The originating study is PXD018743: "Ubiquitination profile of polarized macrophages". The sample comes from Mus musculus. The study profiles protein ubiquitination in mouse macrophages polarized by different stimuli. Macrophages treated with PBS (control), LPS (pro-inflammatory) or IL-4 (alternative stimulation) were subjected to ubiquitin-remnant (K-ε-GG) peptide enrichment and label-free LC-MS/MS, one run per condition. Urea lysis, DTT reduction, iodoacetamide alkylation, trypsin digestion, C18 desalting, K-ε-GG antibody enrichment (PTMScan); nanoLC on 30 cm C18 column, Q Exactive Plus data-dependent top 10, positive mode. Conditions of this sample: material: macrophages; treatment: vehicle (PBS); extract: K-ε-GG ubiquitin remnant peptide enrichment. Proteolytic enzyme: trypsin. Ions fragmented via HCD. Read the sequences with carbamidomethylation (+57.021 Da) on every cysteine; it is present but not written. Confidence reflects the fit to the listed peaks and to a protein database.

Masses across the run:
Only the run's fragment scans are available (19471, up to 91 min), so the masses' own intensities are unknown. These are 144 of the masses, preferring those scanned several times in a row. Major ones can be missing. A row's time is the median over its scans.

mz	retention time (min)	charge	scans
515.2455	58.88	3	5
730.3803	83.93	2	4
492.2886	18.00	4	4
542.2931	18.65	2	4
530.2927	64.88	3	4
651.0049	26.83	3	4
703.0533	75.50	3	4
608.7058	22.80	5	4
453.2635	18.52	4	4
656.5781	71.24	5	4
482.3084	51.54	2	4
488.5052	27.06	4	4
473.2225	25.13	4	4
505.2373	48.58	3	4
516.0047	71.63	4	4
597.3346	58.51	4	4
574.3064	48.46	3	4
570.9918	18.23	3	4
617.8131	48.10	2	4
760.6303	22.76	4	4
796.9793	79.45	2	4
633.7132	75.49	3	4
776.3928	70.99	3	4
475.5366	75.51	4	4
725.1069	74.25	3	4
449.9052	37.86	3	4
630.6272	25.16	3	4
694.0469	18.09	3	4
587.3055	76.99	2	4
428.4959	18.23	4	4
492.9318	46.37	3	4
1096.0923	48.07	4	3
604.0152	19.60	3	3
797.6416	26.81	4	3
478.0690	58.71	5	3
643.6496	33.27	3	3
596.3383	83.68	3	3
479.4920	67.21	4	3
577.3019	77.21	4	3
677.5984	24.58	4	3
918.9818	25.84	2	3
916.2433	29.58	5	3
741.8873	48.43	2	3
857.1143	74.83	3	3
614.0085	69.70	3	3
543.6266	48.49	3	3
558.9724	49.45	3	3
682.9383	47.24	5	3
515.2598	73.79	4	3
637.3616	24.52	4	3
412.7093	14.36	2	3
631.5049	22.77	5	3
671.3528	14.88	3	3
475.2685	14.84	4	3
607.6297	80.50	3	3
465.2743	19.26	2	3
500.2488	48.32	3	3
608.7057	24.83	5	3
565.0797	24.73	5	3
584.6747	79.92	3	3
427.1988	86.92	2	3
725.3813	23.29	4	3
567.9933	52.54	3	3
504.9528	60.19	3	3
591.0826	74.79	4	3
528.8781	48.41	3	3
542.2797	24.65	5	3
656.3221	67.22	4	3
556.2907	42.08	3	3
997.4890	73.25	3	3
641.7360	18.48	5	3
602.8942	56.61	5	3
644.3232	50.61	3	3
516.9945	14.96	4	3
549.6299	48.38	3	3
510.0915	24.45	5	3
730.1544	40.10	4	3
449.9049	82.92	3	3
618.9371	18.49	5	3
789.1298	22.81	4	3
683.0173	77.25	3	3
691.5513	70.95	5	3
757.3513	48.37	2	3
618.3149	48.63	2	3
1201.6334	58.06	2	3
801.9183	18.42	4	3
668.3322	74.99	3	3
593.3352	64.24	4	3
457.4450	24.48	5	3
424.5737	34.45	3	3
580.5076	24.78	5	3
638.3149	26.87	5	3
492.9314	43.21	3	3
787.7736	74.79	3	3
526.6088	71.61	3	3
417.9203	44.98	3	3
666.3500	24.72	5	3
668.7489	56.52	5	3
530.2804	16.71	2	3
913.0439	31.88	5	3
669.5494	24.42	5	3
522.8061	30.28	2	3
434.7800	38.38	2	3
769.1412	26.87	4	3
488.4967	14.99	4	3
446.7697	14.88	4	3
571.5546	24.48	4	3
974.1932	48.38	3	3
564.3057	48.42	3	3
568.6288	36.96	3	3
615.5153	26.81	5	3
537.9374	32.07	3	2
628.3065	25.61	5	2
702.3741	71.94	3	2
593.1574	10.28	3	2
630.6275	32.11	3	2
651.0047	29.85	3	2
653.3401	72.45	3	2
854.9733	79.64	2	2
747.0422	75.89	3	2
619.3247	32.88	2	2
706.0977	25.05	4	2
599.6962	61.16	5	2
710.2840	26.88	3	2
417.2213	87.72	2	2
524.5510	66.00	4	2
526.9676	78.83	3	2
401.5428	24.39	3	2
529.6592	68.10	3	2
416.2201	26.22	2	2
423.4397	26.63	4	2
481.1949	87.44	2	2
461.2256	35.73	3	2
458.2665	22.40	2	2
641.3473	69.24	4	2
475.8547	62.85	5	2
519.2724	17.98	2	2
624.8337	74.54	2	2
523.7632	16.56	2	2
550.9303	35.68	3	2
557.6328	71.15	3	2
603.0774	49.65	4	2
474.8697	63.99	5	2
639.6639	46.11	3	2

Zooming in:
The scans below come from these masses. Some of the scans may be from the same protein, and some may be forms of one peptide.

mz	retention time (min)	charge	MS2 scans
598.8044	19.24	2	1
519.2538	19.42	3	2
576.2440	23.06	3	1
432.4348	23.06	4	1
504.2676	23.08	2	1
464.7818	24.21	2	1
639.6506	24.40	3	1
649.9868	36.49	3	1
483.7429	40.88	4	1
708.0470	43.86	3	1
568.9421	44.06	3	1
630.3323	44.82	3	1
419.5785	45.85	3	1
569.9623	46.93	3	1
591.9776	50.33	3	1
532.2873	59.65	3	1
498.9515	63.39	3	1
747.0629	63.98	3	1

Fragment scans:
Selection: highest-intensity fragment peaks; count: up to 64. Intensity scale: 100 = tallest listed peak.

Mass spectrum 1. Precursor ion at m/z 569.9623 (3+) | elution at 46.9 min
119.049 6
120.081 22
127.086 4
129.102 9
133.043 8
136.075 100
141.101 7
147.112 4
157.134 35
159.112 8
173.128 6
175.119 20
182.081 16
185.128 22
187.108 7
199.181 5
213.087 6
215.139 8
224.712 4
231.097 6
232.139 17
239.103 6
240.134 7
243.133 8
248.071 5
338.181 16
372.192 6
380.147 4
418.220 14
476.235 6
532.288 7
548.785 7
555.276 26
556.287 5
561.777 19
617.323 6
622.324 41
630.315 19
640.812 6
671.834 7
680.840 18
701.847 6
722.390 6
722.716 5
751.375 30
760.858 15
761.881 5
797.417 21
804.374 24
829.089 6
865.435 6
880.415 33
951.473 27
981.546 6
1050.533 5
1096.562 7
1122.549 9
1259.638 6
Annotation:
- y1, 175.12
- y2, 338.18
- y5, 622.32
- y6, 751.38
- y7, 880.42
- y8, 1122.55
- y8²⁺, 561.78
- b4, 372.19
- b3-H2O, 240.13
- Y immonium, 136.08
Assignment: GSLNTLK(gg)EEGNLYR
Match confidence: strong

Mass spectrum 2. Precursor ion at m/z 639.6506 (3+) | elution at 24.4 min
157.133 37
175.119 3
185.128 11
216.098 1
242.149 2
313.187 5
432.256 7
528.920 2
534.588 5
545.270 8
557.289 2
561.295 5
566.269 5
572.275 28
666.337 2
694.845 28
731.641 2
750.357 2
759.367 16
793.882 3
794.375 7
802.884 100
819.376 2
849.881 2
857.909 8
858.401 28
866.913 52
Annotation:
- y1, 175.12
- y4, 432.26
- y5, 561.30
- y7, 819.38
- y9²⁺, 545.27
- y10²⁺, 666.34
- y11²⁺, 694.85
- y12²⁺, 759.37
- y13²⁺, 802.88
- y14²⁺, 866.91
- b2, 185.13
- b3, 313.19
- y12-H2O²⁺, 750.36
- y13-H2O²⁺, 793.88
- y13-NH3²⁺, 794.38
- y14-H2O²⁺, 857.91
- y14-NH3²⁺, 858.40
- a2, 157.13
- int QS, 216.10
- int LQ, 242.15
Assignment: ALQSEGK(gg)NREEEAVSR
Match confidence: very strong

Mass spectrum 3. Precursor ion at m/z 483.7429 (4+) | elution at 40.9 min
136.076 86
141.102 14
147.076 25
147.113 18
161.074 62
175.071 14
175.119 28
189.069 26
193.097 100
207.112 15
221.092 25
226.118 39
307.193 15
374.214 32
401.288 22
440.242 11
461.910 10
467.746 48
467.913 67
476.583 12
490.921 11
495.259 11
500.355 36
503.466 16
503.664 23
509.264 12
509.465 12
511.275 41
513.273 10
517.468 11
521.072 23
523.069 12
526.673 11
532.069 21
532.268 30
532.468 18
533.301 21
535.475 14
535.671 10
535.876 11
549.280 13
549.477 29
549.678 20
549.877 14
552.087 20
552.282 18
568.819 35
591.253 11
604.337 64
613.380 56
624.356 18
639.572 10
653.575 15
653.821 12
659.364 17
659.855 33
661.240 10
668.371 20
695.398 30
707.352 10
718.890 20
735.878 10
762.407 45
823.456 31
Annotation:
- y1, 175.12
- y3, 374.21
- y4, 511.28
- y5, 624.36
- y6, 695.40
- y7, 823.46
- y8²⁺, 533.30
- y9²⁺, 568.82
- y10²⁺, 604.34
- y11²⁺, 668.37
- y12²⁺, 718.89
- y13²⁺, 762.41
- b2, 189.07
- y11-NH3²⁺, 659.86
- a2, 161.07
- Y immonium, 136.08
Assignment: GMGYSTQAAK(gg)QALHQAR
Match confidence: very strong

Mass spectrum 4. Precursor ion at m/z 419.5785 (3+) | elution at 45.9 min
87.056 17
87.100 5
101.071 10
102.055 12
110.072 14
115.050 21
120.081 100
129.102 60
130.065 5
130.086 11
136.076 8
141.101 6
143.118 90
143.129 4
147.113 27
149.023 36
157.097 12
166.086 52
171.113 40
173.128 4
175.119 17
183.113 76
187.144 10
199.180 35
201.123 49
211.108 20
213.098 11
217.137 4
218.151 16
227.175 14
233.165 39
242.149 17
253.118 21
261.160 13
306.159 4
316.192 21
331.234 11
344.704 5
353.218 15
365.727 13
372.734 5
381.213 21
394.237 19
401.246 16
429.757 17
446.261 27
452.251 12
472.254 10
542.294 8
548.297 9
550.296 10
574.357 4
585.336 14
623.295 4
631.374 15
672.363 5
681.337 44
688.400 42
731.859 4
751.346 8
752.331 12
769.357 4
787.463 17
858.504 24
Annotation:
- y1, 147.11
- y2, 218.15
- y3, 331.23
- y4, 446.26
- y5, 688.40
- y5²⁺, 344.70
- y6, 787.46
- y6²⁺, 394.24
- y7, 858.50
- y7²⁺, 429.76
- y1-H2O, 129.10
- y1-NH3, 130.09
- b2-H2O, 211.11
- b4-H2O, 381.21
- b5-H2O, 452.25
- a1, 102.06
- a2, 201.12
- int GLA, 242.15
- int K(gg)DLA, 542.29
Assignment: EVGLAVK(gg)DLAK
Match confidence: very strong

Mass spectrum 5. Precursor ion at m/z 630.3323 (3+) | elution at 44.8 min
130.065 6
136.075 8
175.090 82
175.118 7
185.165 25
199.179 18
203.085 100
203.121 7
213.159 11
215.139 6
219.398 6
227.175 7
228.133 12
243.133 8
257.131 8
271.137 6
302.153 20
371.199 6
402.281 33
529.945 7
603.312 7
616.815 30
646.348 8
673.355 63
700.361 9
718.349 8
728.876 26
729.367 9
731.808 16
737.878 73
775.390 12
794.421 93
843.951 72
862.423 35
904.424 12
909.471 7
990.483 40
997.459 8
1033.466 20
Annotation:
- y3, 402.28
- y5, 646.35
- y6, 775.39
- y7, 862.42
- y8, 990.48
- y9²⁺, 616.82
- y10²⁺, 673.36
- y11²⁺, 737.88
- y12²⁺, 794.42
- y12³⁺, 529.95
- y13²⁺, 843.95
- y14²⁺, 909.47
- b2, 203.09
- b3, 302.15
- y11-H2O²⁺, 728.88
- y11-NH3²⁺, 729.37
- a2, 175.09
- int VL-CO, 185.17
- int VL, 213.16
- int LE-CO, 215.14
- int LE, 243.13
Assignment: AMVLELK(gg)QSEEDVRK
Match confidence: very strong

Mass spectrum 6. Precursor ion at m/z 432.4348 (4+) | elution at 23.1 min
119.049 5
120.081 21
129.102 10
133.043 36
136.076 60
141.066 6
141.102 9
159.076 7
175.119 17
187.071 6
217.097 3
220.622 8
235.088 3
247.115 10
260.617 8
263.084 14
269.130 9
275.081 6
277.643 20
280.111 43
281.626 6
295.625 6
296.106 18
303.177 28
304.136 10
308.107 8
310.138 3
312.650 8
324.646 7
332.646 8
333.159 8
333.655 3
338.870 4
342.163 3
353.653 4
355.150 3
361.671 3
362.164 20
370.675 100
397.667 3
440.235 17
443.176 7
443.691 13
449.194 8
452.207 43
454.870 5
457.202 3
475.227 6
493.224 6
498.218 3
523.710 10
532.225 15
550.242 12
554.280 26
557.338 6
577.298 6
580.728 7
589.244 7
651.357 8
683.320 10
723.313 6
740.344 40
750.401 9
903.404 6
Annotation:
- y1, 175.12
- y2, 303.18
- y3, 440.24
- y3²⁺, 220.62
- y4, 554.28
- y4²⁺, 277.64
- y5, 683.32
- y5²⁺, 342.16
- y6, 740.34
- y6²⁺, 370.68
- y7, 903.40
- y7²⁺, 452.21
- y8²⁺, 532.23
- y8³⁺, 355.15
- y9²⁺, 589.24
- b2, 308.11
- b3, 550.24
- b4²⁺, 332.65
- y4-NH3²⁺, 269.13
- y5-H2O²⁺, 333.16
- y6-NH3, 723.31
- y6-H2O²⁺, 361.67
- y6-NH3²⁺, 362.16
- y7-NH3²⁺, 443.69
- y8-NH3²⁺, 523.71
- y9-NH3²⁺, 580.73
- a1, 133.04
- a2, 280.11
- int GE-CO, 159.08
- int GE, 187.07
- int NC, 275.08
- F immonium, 120.08
- Y immonium, 136.08
Assignment: CFK(gg)NCYGENHQR
Match confidence: very strong

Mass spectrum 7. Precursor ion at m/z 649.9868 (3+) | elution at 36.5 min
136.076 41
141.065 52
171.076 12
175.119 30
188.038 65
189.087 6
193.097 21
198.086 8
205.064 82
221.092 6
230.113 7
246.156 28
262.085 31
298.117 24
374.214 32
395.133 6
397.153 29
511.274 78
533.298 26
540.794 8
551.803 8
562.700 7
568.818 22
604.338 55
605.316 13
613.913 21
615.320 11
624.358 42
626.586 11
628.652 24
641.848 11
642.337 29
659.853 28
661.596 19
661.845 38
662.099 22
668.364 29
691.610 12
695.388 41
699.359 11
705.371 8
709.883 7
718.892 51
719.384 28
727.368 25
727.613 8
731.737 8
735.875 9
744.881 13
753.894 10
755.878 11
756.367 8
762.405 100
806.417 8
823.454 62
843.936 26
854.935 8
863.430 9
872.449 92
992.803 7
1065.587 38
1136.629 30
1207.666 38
Compared with scan 3, the neutral mass is about 16.00 Da heavier. Recurring here: that scan's y6, y7, y8²⁺, y9²⁺, y10²⁺, y11²⁺, y12²⁺ and y13²⁺. Moved by the same mass: that scan's b2 to 205.06.
Annotation:
- y1, 175.12
- y2, 246.16
- y3, 374.21
- y4, 511.27
- y5, 624.36
- y6, 695.39
- y7, 823.45
- y8, 1065.59
- y8²⁺, 533.30
- y9, 1136.63
- y9²⁺, 568.82
- y10, 1207.67
- y10²⁺, 604.34
- y11²⁺, 668.36
- y12²⁺, 718.89
- y13²⁺, 762.41
- y14²⁺, 843.94
- y15²⁺, 872.45
- b2, 205.06
- b3, 262.09
- y11-NH3²⁺, 659.85
- y12-H2O²⁺, 709.88
- y13-NH3²⁺, 753.89
- b2-CH4SO, 141.07
- b3-CH4SO, 198.09
- precursor-CH4SO³⁺, 628.65
- int ST-H2O, 171.08
- int ST, 189.09
- int GY-CO, 193.10
- int GY, 221.09
- int TQ, 230.11
- Y immonium, 136.08
Assignment: GM(ox)GYSTQAAK(gg)QALHQAR
Match confidence: very strong

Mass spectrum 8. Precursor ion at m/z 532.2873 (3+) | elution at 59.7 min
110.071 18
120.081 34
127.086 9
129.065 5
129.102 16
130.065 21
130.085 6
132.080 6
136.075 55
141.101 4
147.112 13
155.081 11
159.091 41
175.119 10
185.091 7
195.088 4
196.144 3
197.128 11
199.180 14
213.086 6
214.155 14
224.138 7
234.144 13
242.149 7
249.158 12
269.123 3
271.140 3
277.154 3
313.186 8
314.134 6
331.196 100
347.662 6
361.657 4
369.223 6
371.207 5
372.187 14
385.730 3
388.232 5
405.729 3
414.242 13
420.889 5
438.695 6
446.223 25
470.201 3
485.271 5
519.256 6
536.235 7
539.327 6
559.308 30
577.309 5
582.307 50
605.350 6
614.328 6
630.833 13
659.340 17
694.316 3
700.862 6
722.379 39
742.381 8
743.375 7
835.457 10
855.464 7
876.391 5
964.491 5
Annotation:
- y1, 147.11
- y2, 234.14
- y3, 331.20
- y4, 446.22
- y5, 559.31
- y7, 835.46
- y8, 964.49
- b2, 242.15
- y1-H2O, 129.10
- y1-NH3, 130.09
- y3-H2O, 313.19
- b2-H2O, 224.14
- b3-H2O, 371.21
- b3-NH3, 372.19
- b4-NH3, 614.33
- b5-H2O, 742.38
- b5-NH3, 743.38
- b6-H2O, 855.46
- a2, 214.16
- int PS, 185.09
- int DP, 213.09
- int LY-CO, 249.16
- int LY, 277.15
- int K(gg)EL, 485.27
- int FK(gg)E, 519.26
- F immonium, 120.08
- Y immonium, 136.08
Assignment: QLFK(gg)ELYIDPSK
Match confidence: very strong

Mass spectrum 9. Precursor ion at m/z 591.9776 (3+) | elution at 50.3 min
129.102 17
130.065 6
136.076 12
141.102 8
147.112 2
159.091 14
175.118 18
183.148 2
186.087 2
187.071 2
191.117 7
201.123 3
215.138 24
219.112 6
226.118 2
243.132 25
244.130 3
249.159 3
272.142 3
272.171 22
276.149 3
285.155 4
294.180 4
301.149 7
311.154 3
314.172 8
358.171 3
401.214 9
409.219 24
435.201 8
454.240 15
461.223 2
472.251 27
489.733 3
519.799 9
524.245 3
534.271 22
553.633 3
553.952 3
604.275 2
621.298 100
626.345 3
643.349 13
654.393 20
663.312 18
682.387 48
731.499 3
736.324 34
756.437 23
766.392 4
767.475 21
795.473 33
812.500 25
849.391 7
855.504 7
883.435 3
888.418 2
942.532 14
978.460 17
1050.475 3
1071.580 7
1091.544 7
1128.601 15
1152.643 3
Annotation:
- y1, 175.12
- y2, 272.17
- y3, 401.21
- y4, 643.35
- y5, 756.44
- y6, 855.50
- y7, 942.53
- y8, 1071.58
- y9, 1128.60
- y13²⁺, 766.39
- b2, 243.13
- b3, 314.17
- a2, 215.14
Assignment: LEAFGQGESVLK(gg)EPR
Match confidence: very strong

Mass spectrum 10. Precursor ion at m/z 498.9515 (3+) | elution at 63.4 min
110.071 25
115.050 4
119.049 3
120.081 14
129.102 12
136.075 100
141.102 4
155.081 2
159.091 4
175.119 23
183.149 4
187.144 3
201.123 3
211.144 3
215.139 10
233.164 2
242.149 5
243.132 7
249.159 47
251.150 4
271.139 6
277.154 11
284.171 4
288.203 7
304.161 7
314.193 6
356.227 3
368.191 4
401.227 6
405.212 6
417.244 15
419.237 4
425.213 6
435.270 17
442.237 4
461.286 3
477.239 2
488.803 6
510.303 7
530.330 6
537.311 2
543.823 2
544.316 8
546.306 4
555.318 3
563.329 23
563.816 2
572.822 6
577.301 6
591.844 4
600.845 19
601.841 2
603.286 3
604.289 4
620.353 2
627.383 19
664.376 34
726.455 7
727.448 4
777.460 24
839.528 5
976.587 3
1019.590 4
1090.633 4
Annotation:
- y1, 175.12
- y2, 288.20
- y3, 435.27
- y4, 563.33
- y5, 664.38
- y6, 777.46
- y7, 1019.59
- y7²⁺, 510.30
- y8, 1090.63
- b2, 277.15
- b3, 405.21
- y4-NH3, 546.31
- y8-NH3²⁺, 537.31
- y9-H2O²⁺, 600.85
- a2, 249.16
- int LT-CO, 187.14
- int LT, 215.14
- int LQ, 242.15
- int K(gg)L, 356.23
- int QAK(gg), 442.24
- F immonium, 120.08
- Y immonium, 136.08
Assignment: YLQAK(gg)LTQFLR
Match confidence: very strong

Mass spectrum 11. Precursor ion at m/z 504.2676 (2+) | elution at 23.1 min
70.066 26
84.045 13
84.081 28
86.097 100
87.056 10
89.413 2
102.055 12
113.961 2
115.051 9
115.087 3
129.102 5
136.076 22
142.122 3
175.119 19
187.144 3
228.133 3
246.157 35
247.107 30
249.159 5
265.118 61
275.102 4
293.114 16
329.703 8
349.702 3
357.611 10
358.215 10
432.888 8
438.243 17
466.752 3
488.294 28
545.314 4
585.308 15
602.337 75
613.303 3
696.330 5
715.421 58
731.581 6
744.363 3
Annotation:
- y1, 175.12
- y2, 246.16
- y3, 488.29
- y4, 602.34
- y5, 715.42
- y5²⁺, 358.22
- b2, 293.11
- y4-NH3, 585.31
- y5-NH3²⁺, 349.70
- b2-H2O, 275.10
- b5-H2O, 744.36
- a1, 102.06
- a2, 265.12
- int LN, 228.13
- E-H2O immonium, 84.05
- L/I immonium, 86.10
- N immonium, 87.06
- Y immonium, 136.08
Assignment: EYLNK(gg)AR
Match confidence: very strong

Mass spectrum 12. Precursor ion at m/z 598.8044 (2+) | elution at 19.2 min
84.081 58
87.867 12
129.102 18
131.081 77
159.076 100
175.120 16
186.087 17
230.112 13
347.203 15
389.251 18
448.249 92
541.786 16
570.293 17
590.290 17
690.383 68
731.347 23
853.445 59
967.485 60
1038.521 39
Annotation:
- y1, 175.12
- y3, 347.20
- y4, 448.25
- y5, 690.38
- y6, 853.45
- y7, 967.49
- y8, 1038.52
- b2, 159.08
- b3, 230.11
- b6-H2O, 731.35
- a2, 131.08
- precursor-NH3²⁺, 590.29
- int AN, 186.09
Assignment: SAANYK(gg)TATR
Match confidence: very strong

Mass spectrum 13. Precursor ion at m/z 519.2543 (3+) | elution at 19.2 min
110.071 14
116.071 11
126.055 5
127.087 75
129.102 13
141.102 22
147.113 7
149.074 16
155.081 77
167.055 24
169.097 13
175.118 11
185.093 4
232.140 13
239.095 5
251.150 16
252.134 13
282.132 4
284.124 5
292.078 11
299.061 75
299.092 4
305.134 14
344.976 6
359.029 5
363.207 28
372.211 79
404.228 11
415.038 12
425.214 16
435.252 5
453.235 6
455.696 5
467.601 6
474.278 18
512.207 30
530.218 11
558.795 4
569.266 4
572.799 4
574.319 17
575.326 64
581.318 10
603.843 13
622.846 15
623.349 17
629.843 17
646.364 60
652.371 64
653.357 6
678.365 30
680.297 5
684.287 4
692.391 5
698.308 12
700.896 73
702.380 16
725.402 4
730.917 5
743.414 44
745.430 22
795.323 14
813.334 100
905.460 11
Annotation:
- y1, 175.12
- y2, 232.14
- y3, 474.28
- y4, 575.33
- y5, 646.36
- y6, 743.41
- y6²⁺, 372.21
- b4, 530.22
- b6, 698.31
- b7, 813.33
- b8²⁺, 455.70
- y6-H2O, 725.40
- y6-H2O²⁺, 363.21
- b4-H2O, 512.21
- b5-H2O²⁺, 305.13
- b6-H2O, 680.30
- b7-H2O, 795.32
- int PAD, 284.12
Assignment: EDREPADPATK(gg)GR
Match confidence: very strong

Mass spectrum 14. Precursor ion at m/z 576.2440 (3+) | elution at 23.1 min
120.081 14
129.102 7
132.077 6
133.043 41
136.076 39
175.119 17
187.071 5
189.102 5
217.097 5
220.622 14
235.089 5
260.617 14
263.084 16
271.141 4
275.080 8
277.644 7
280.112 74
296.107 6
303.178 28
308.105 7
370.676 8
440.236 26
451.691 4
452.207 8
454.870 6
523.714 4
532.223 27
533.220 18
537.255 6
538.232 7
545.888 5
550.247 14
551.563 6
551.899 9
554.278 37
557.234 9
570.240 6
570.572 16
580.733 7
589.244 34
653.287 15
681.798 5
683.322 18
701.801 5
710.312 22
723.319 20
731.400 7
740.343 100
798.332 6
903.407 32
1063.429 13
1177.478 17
Same neutral mass as scan 6, at another charge and at about the same time. Recurring here: that scan's y4²⁺, y5, y6, y6²⁺, y7, y7²⁺, y8²⁺ and y9²⁺.
Annotation:
- y1, 175.12
- y2, 303.18
- y3, 440.24
- y3²⁺, 220.62
- y4, 554.28
- y4²⁺, 277.64
- y5, 683.32
- y6, 740.34
- y6²⁺, 370.68
- y7, 903.41
- y7²⁺, 452.21
- y8, 1063.43
- y8²⁺, 532.22
- y9, 1177.48
- y9²⁺, 589.24
- y10²⁺, 710.31
- b2, 308.11
- b3, 550.25
- y4-NH3, 537.26
- y6-NH3, 723.32
- y8-NH3²⁺, 523.71
- y9-NH3²⁺, 580.73
- y10-NH3²⁺, 701.80
- b3-NH3, 533.22
- a1, 133.04
- a2, 280.11
- precursor-H2O³⁺, 570.24
- precursor-NH3³⁺, 570.57
- int GE, 187.07
- int NC, 275.08
- F immonium, 120.08
- Y immonium, 136.08
Assignment: CFK(gg)NCYGENHQR
Match confidence: very strong

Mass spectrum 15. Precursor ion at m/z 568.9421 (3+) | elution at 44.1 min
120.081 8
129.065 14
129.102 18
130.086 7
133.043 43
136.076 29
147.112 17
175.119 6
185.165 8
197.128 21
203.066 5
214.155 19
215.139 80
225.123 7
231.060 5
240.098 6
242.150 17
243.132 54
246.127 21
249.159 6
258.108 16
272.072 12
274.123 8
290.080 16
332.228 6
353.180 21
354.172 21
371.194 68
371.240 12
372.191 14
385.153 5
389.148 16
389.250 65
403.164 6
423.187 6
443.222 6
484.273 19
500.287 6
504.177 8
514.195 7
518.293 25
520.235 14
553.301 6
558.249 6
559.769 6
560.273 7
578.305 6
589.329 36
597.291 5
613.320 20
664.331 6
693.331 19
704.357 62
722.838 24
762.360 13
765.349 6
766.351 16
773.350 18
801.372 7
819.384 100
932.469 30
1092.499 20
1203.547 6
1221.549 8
Annotation:
- y1, 147.11
- y2, 389.25
- y3, 518.29
- y4, 589.33
- y5, 704.36
- y6, 819.38
- y7, 932.47
- y8, 1092.50
- y9, 1221.55
- b2, 243.13
- b3, 371.19
- b4, 484.27
- b5, 613.32
- b6, 773.35
- y1-H2O, 129.10
- y1-NH3, 130.09
- y2-H2O, 371.24
- y3-H2O, 500.29
- y6-H2O, 801.37
- y11-H2O²⁺, 722.84
- b2-H2O, 225.12
- b3-H2O, 353.18
- a2, 215.14
- int DD-CO, 203.07
- int QL-CO, 214.16
- int DD, 231.06
- int EQ-H2O, 240.10
- int QL, 242.15
- int CL-CO, 246.13
- int EQ, 258.11
- int EC-H2O, 272.07
- int CL, 274.12
- int EC, 290.08
- int LEC-H2O, 385.15
- int CLD, 389.15
- int LEC, 403.16
- int AEK(gg), 443.22
- int CLDD, 504.18
- int DAEK(gg), 558.25
- C(cam) immonium, 133.04
Assignment: LEQLECLDDAEK(gg)K
Match confidence: very strong

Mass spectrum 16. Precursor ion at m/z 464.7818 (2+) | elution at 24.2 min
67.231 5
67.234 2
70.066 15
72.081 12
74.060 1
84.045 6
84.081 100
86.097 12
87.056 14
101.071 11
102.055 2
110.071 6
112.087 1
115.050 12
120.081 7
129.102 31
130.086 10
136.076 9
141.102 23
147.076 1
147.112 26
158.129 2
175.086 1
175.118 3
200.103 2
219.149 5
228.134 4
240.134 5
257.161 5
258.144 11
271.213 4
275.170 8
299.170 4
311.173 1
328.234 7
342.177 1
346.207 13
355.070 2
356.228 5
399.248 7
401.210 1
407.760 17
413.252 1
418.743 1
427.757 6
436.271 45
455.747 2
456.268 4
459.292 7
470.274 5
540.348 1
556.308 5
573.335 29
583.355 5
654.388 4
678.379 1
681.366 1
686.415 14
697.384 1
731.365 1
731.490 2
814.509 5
Annotation:
- y1, 147.11
- y2, 275.17
- y3, 346.21
- y4, 459.29
- y5, 573.34
- y6, 686.42
- b2, 356.23
- b3, 470.27
- b4, 583.36
- b5, 654.39
- y1-H2O, 129.10
- y1-NH3, 130.09
- y2-H2O, 257.16
- y2-NH3, 258.14
- y5-NH3, 556.31
- a2, 328.23
- precursor-NH3²⁺, 456.27
- int NLA, 299.17
- Q-NH3 immonium, 84.05
- K-NH3 immonium, 84.08
- L/I immonium, 86.10
- N immonium, 87.06
- Q immonium, 101.07
Assignment: K(gg)LNLAQK
Match confidence: very strong

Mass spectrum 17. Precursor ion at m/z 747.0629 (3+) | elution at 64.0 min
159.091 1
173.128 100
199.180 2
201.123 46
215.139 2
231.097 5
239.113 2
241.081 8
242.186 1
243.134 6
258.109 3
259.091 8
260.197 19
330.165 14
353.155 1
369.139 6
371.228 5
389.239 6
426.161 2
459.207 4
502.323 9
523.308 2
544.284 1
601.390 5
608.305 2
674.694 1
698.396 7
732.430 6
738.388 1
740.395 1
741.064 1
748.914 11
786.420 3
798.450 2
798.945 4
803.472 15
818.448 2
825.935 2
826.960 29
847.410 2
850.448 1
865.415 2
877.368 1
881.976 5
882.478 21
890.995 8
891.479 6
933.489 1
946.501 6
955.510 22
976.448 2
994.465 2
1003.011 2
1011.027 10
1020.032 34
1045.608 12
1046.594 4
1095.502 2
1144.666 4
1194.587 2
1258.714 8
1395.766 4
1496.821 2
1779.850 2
Annotation:
- y2, 260.20
- y3, 389.24
- y4, 502.32
- y5, 601.39
- y6, 732.43
- y7, 803.47
- y8, 1045.61
- y8²⁺, 523.31
- y9, 1144.67
- y10, 1258.71
- y11, 1395.77
- y11²⁺, 698.40
- y12, 1496.82
- y12²⁺, 748.91
- y13²⁺, 798.45
- y14²⁺, 826.96
- y15²⁺, 891.00
- y16²⁺, 955.51
- y17²⁺, 1020.03
- b2, 201.12
- b3, 330.17
- b4, 459.21
- b10, 1095.50
- y2-H2O, 242.19
- y3-H2O, 371.23
- y12-NH3²⁺, 740.40
- y14-NH3²⁺, 818.45
- y15-H2O²⁺, 881.98
- y15-NH3²⁺, 882.48
- y16-H2O²⁺, 946.50
- y17-H2O²⁺, 1011.03
- a2, 173.13
- precursor-H2O³⁺, 741.06
- int LE-CO, 215.14
- int EE-CO, 231.10
- int TH, 239.11
- int EE-H2O, 241.08
- int LE, 243.13
- int EQ, 258.11
- int EE, 259.09
- int THN, 353.16
Assignment: SLEEQGVTHNVK(gg)AMVLELK
Match confidence: very strong

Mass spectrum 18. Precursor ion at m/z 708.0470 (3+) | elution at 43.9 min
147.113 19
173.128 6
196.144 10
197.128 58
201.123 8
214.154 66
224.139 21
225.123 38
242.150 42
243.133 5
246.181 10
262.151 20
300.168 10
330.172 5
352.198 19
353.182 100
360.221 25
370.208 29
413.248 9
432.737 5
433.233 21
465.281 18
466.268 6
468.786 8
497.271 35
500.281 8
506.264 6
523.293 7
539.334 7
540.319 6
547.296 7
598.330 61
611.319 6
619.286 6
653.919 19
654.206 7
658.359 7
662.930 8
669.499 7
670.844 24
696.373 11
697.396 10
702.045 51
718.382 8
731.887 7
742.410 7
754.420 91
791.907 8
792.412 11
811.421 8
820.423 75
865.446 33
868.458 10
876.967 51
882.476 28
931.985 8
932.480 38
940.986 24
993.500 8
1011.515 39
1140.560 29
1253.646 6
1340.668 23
Annotation:
- y1, 147.11
- y2, 246.18
- y3, 360.22
- y5, 598.33
- y6, 697.40
- y7, 754.42
- y8, 882.48
- y9, 1011.52
- y9²⁺, 506.26
- y10, 1140.56
- y11, 1253.65
- y12, 1340.67
- y12²⁺, 670.84
- y13²⁺, 791.91
- y14²⁺, 820.42
- y15²⁺, 876.97
- y16²⁺, 940.99
- b2, 242.15
- b3, 370.21
- b5, 540.32
- y8-NH3, 865.45
- y8-H2O²⁺, 432.74
- y8-NH3²⁺, 433.23
- y9-H2O, 993.50
- y14-H2O²⁺, 811.42
- y15-NH3²⁺, 868.46
- y16-H2O²⁺, 931.99
- y16-NH3²⁺, 932.48
- b2-H2O, 224.14
- b2-NH3, 225.12
- b3-H2O, 352.20
- b3-NH3, 353.18
- b4-H2O, 465.28
- b4-NH3, 466.27
- b5-NH3, 523.29
- b9-H2O²⁺, 547.30
- a2, 214.15
- precursor-H2O³⁺, 702.05
- int SL-CO, 173.13
- int SL, 201.12
- int LE, 243.13
- int GK(gg), 300.17
- int LGK(gg), 413.25
- int LGK(gg)S, 500.28
- y13²⁺+i, 792.41
Assignment: QLQLGK(gg)SLEEQGVTHNVK
Match confidence: very strong

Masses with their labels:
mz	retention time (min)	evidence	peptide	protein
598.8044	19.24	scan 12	SAANYK(gg)TATR	Itpr3
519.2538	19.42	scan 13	EDREPADPATK(gg)GR	Itpr3
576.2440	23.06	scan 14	CFK(gg)NCYGENHQR	Nub1
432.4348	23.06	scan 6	CFK(gg)NCYGENHQR	Nub1
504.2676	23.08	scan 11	EYLNK(gg)AR	Nub1
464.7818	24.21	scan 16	K(gg)LNLAQK	Nub1
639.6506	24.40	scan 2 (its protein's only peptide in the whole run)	ALQSEGK(gg)NREEEAVSR	Gvin4 (rests on one peptide)
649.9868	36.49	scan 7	GM(ox)GYSTQAAK(gg)QALHQAR	Nub1
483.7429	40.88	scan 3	GMGYSTQAAK(gg)QALHQAR	Nub1
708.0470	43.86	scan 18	QLQLGK(gg)SLEEQGVTHNVK	Nub1
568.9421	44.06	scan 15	LEQLECLDDAEK(gg)K	Nub1
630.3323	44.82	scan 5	AMVLELK(gg)QSEEDVRK	Nub1
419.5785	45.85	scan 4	EVGLAVK(gg)DLAK	Nub1
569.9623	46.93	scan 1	GSLNTLK(gg)EEGNLYR	Msto1
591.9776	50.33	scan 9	LEAFGQGESVLK(gg)EPR	Msto1
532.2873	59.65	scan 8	QLFK(gg)ELYIDPSK	Nub1
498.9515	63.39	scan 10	YLQAK(gg)LTQFLR	Nub1
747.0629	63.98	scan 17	SLEEQGVTHNVK(gg)AMVLELK	Nub1

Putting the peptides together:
- Scans 1 and 9: 2 peptides of Protein misato homolog 1 (Msto1, Q2YDW2). These scans cover residues 74-87 and 178-192 of its 556 residues.
- Scans 3, 4, 5, 6, 7, 8, 10, 11, 14, 15, 16, 17 and 18: 11 peptides of NEDD8 ultimate buster 1 (Nub1, P54729). These scans cover residues 6-16, 33-43, 136-168, 293-323, 360-378 and 440-456 of its 614 residues.
- Scans 12 and 13: 2 peptides of Inositol 1,4,5-trisphosphate-gated calcium channel ITPR3 (Itpr3, P70227). These scans cover residues 1565-1574 and 1817-1829 of its 2670 residues.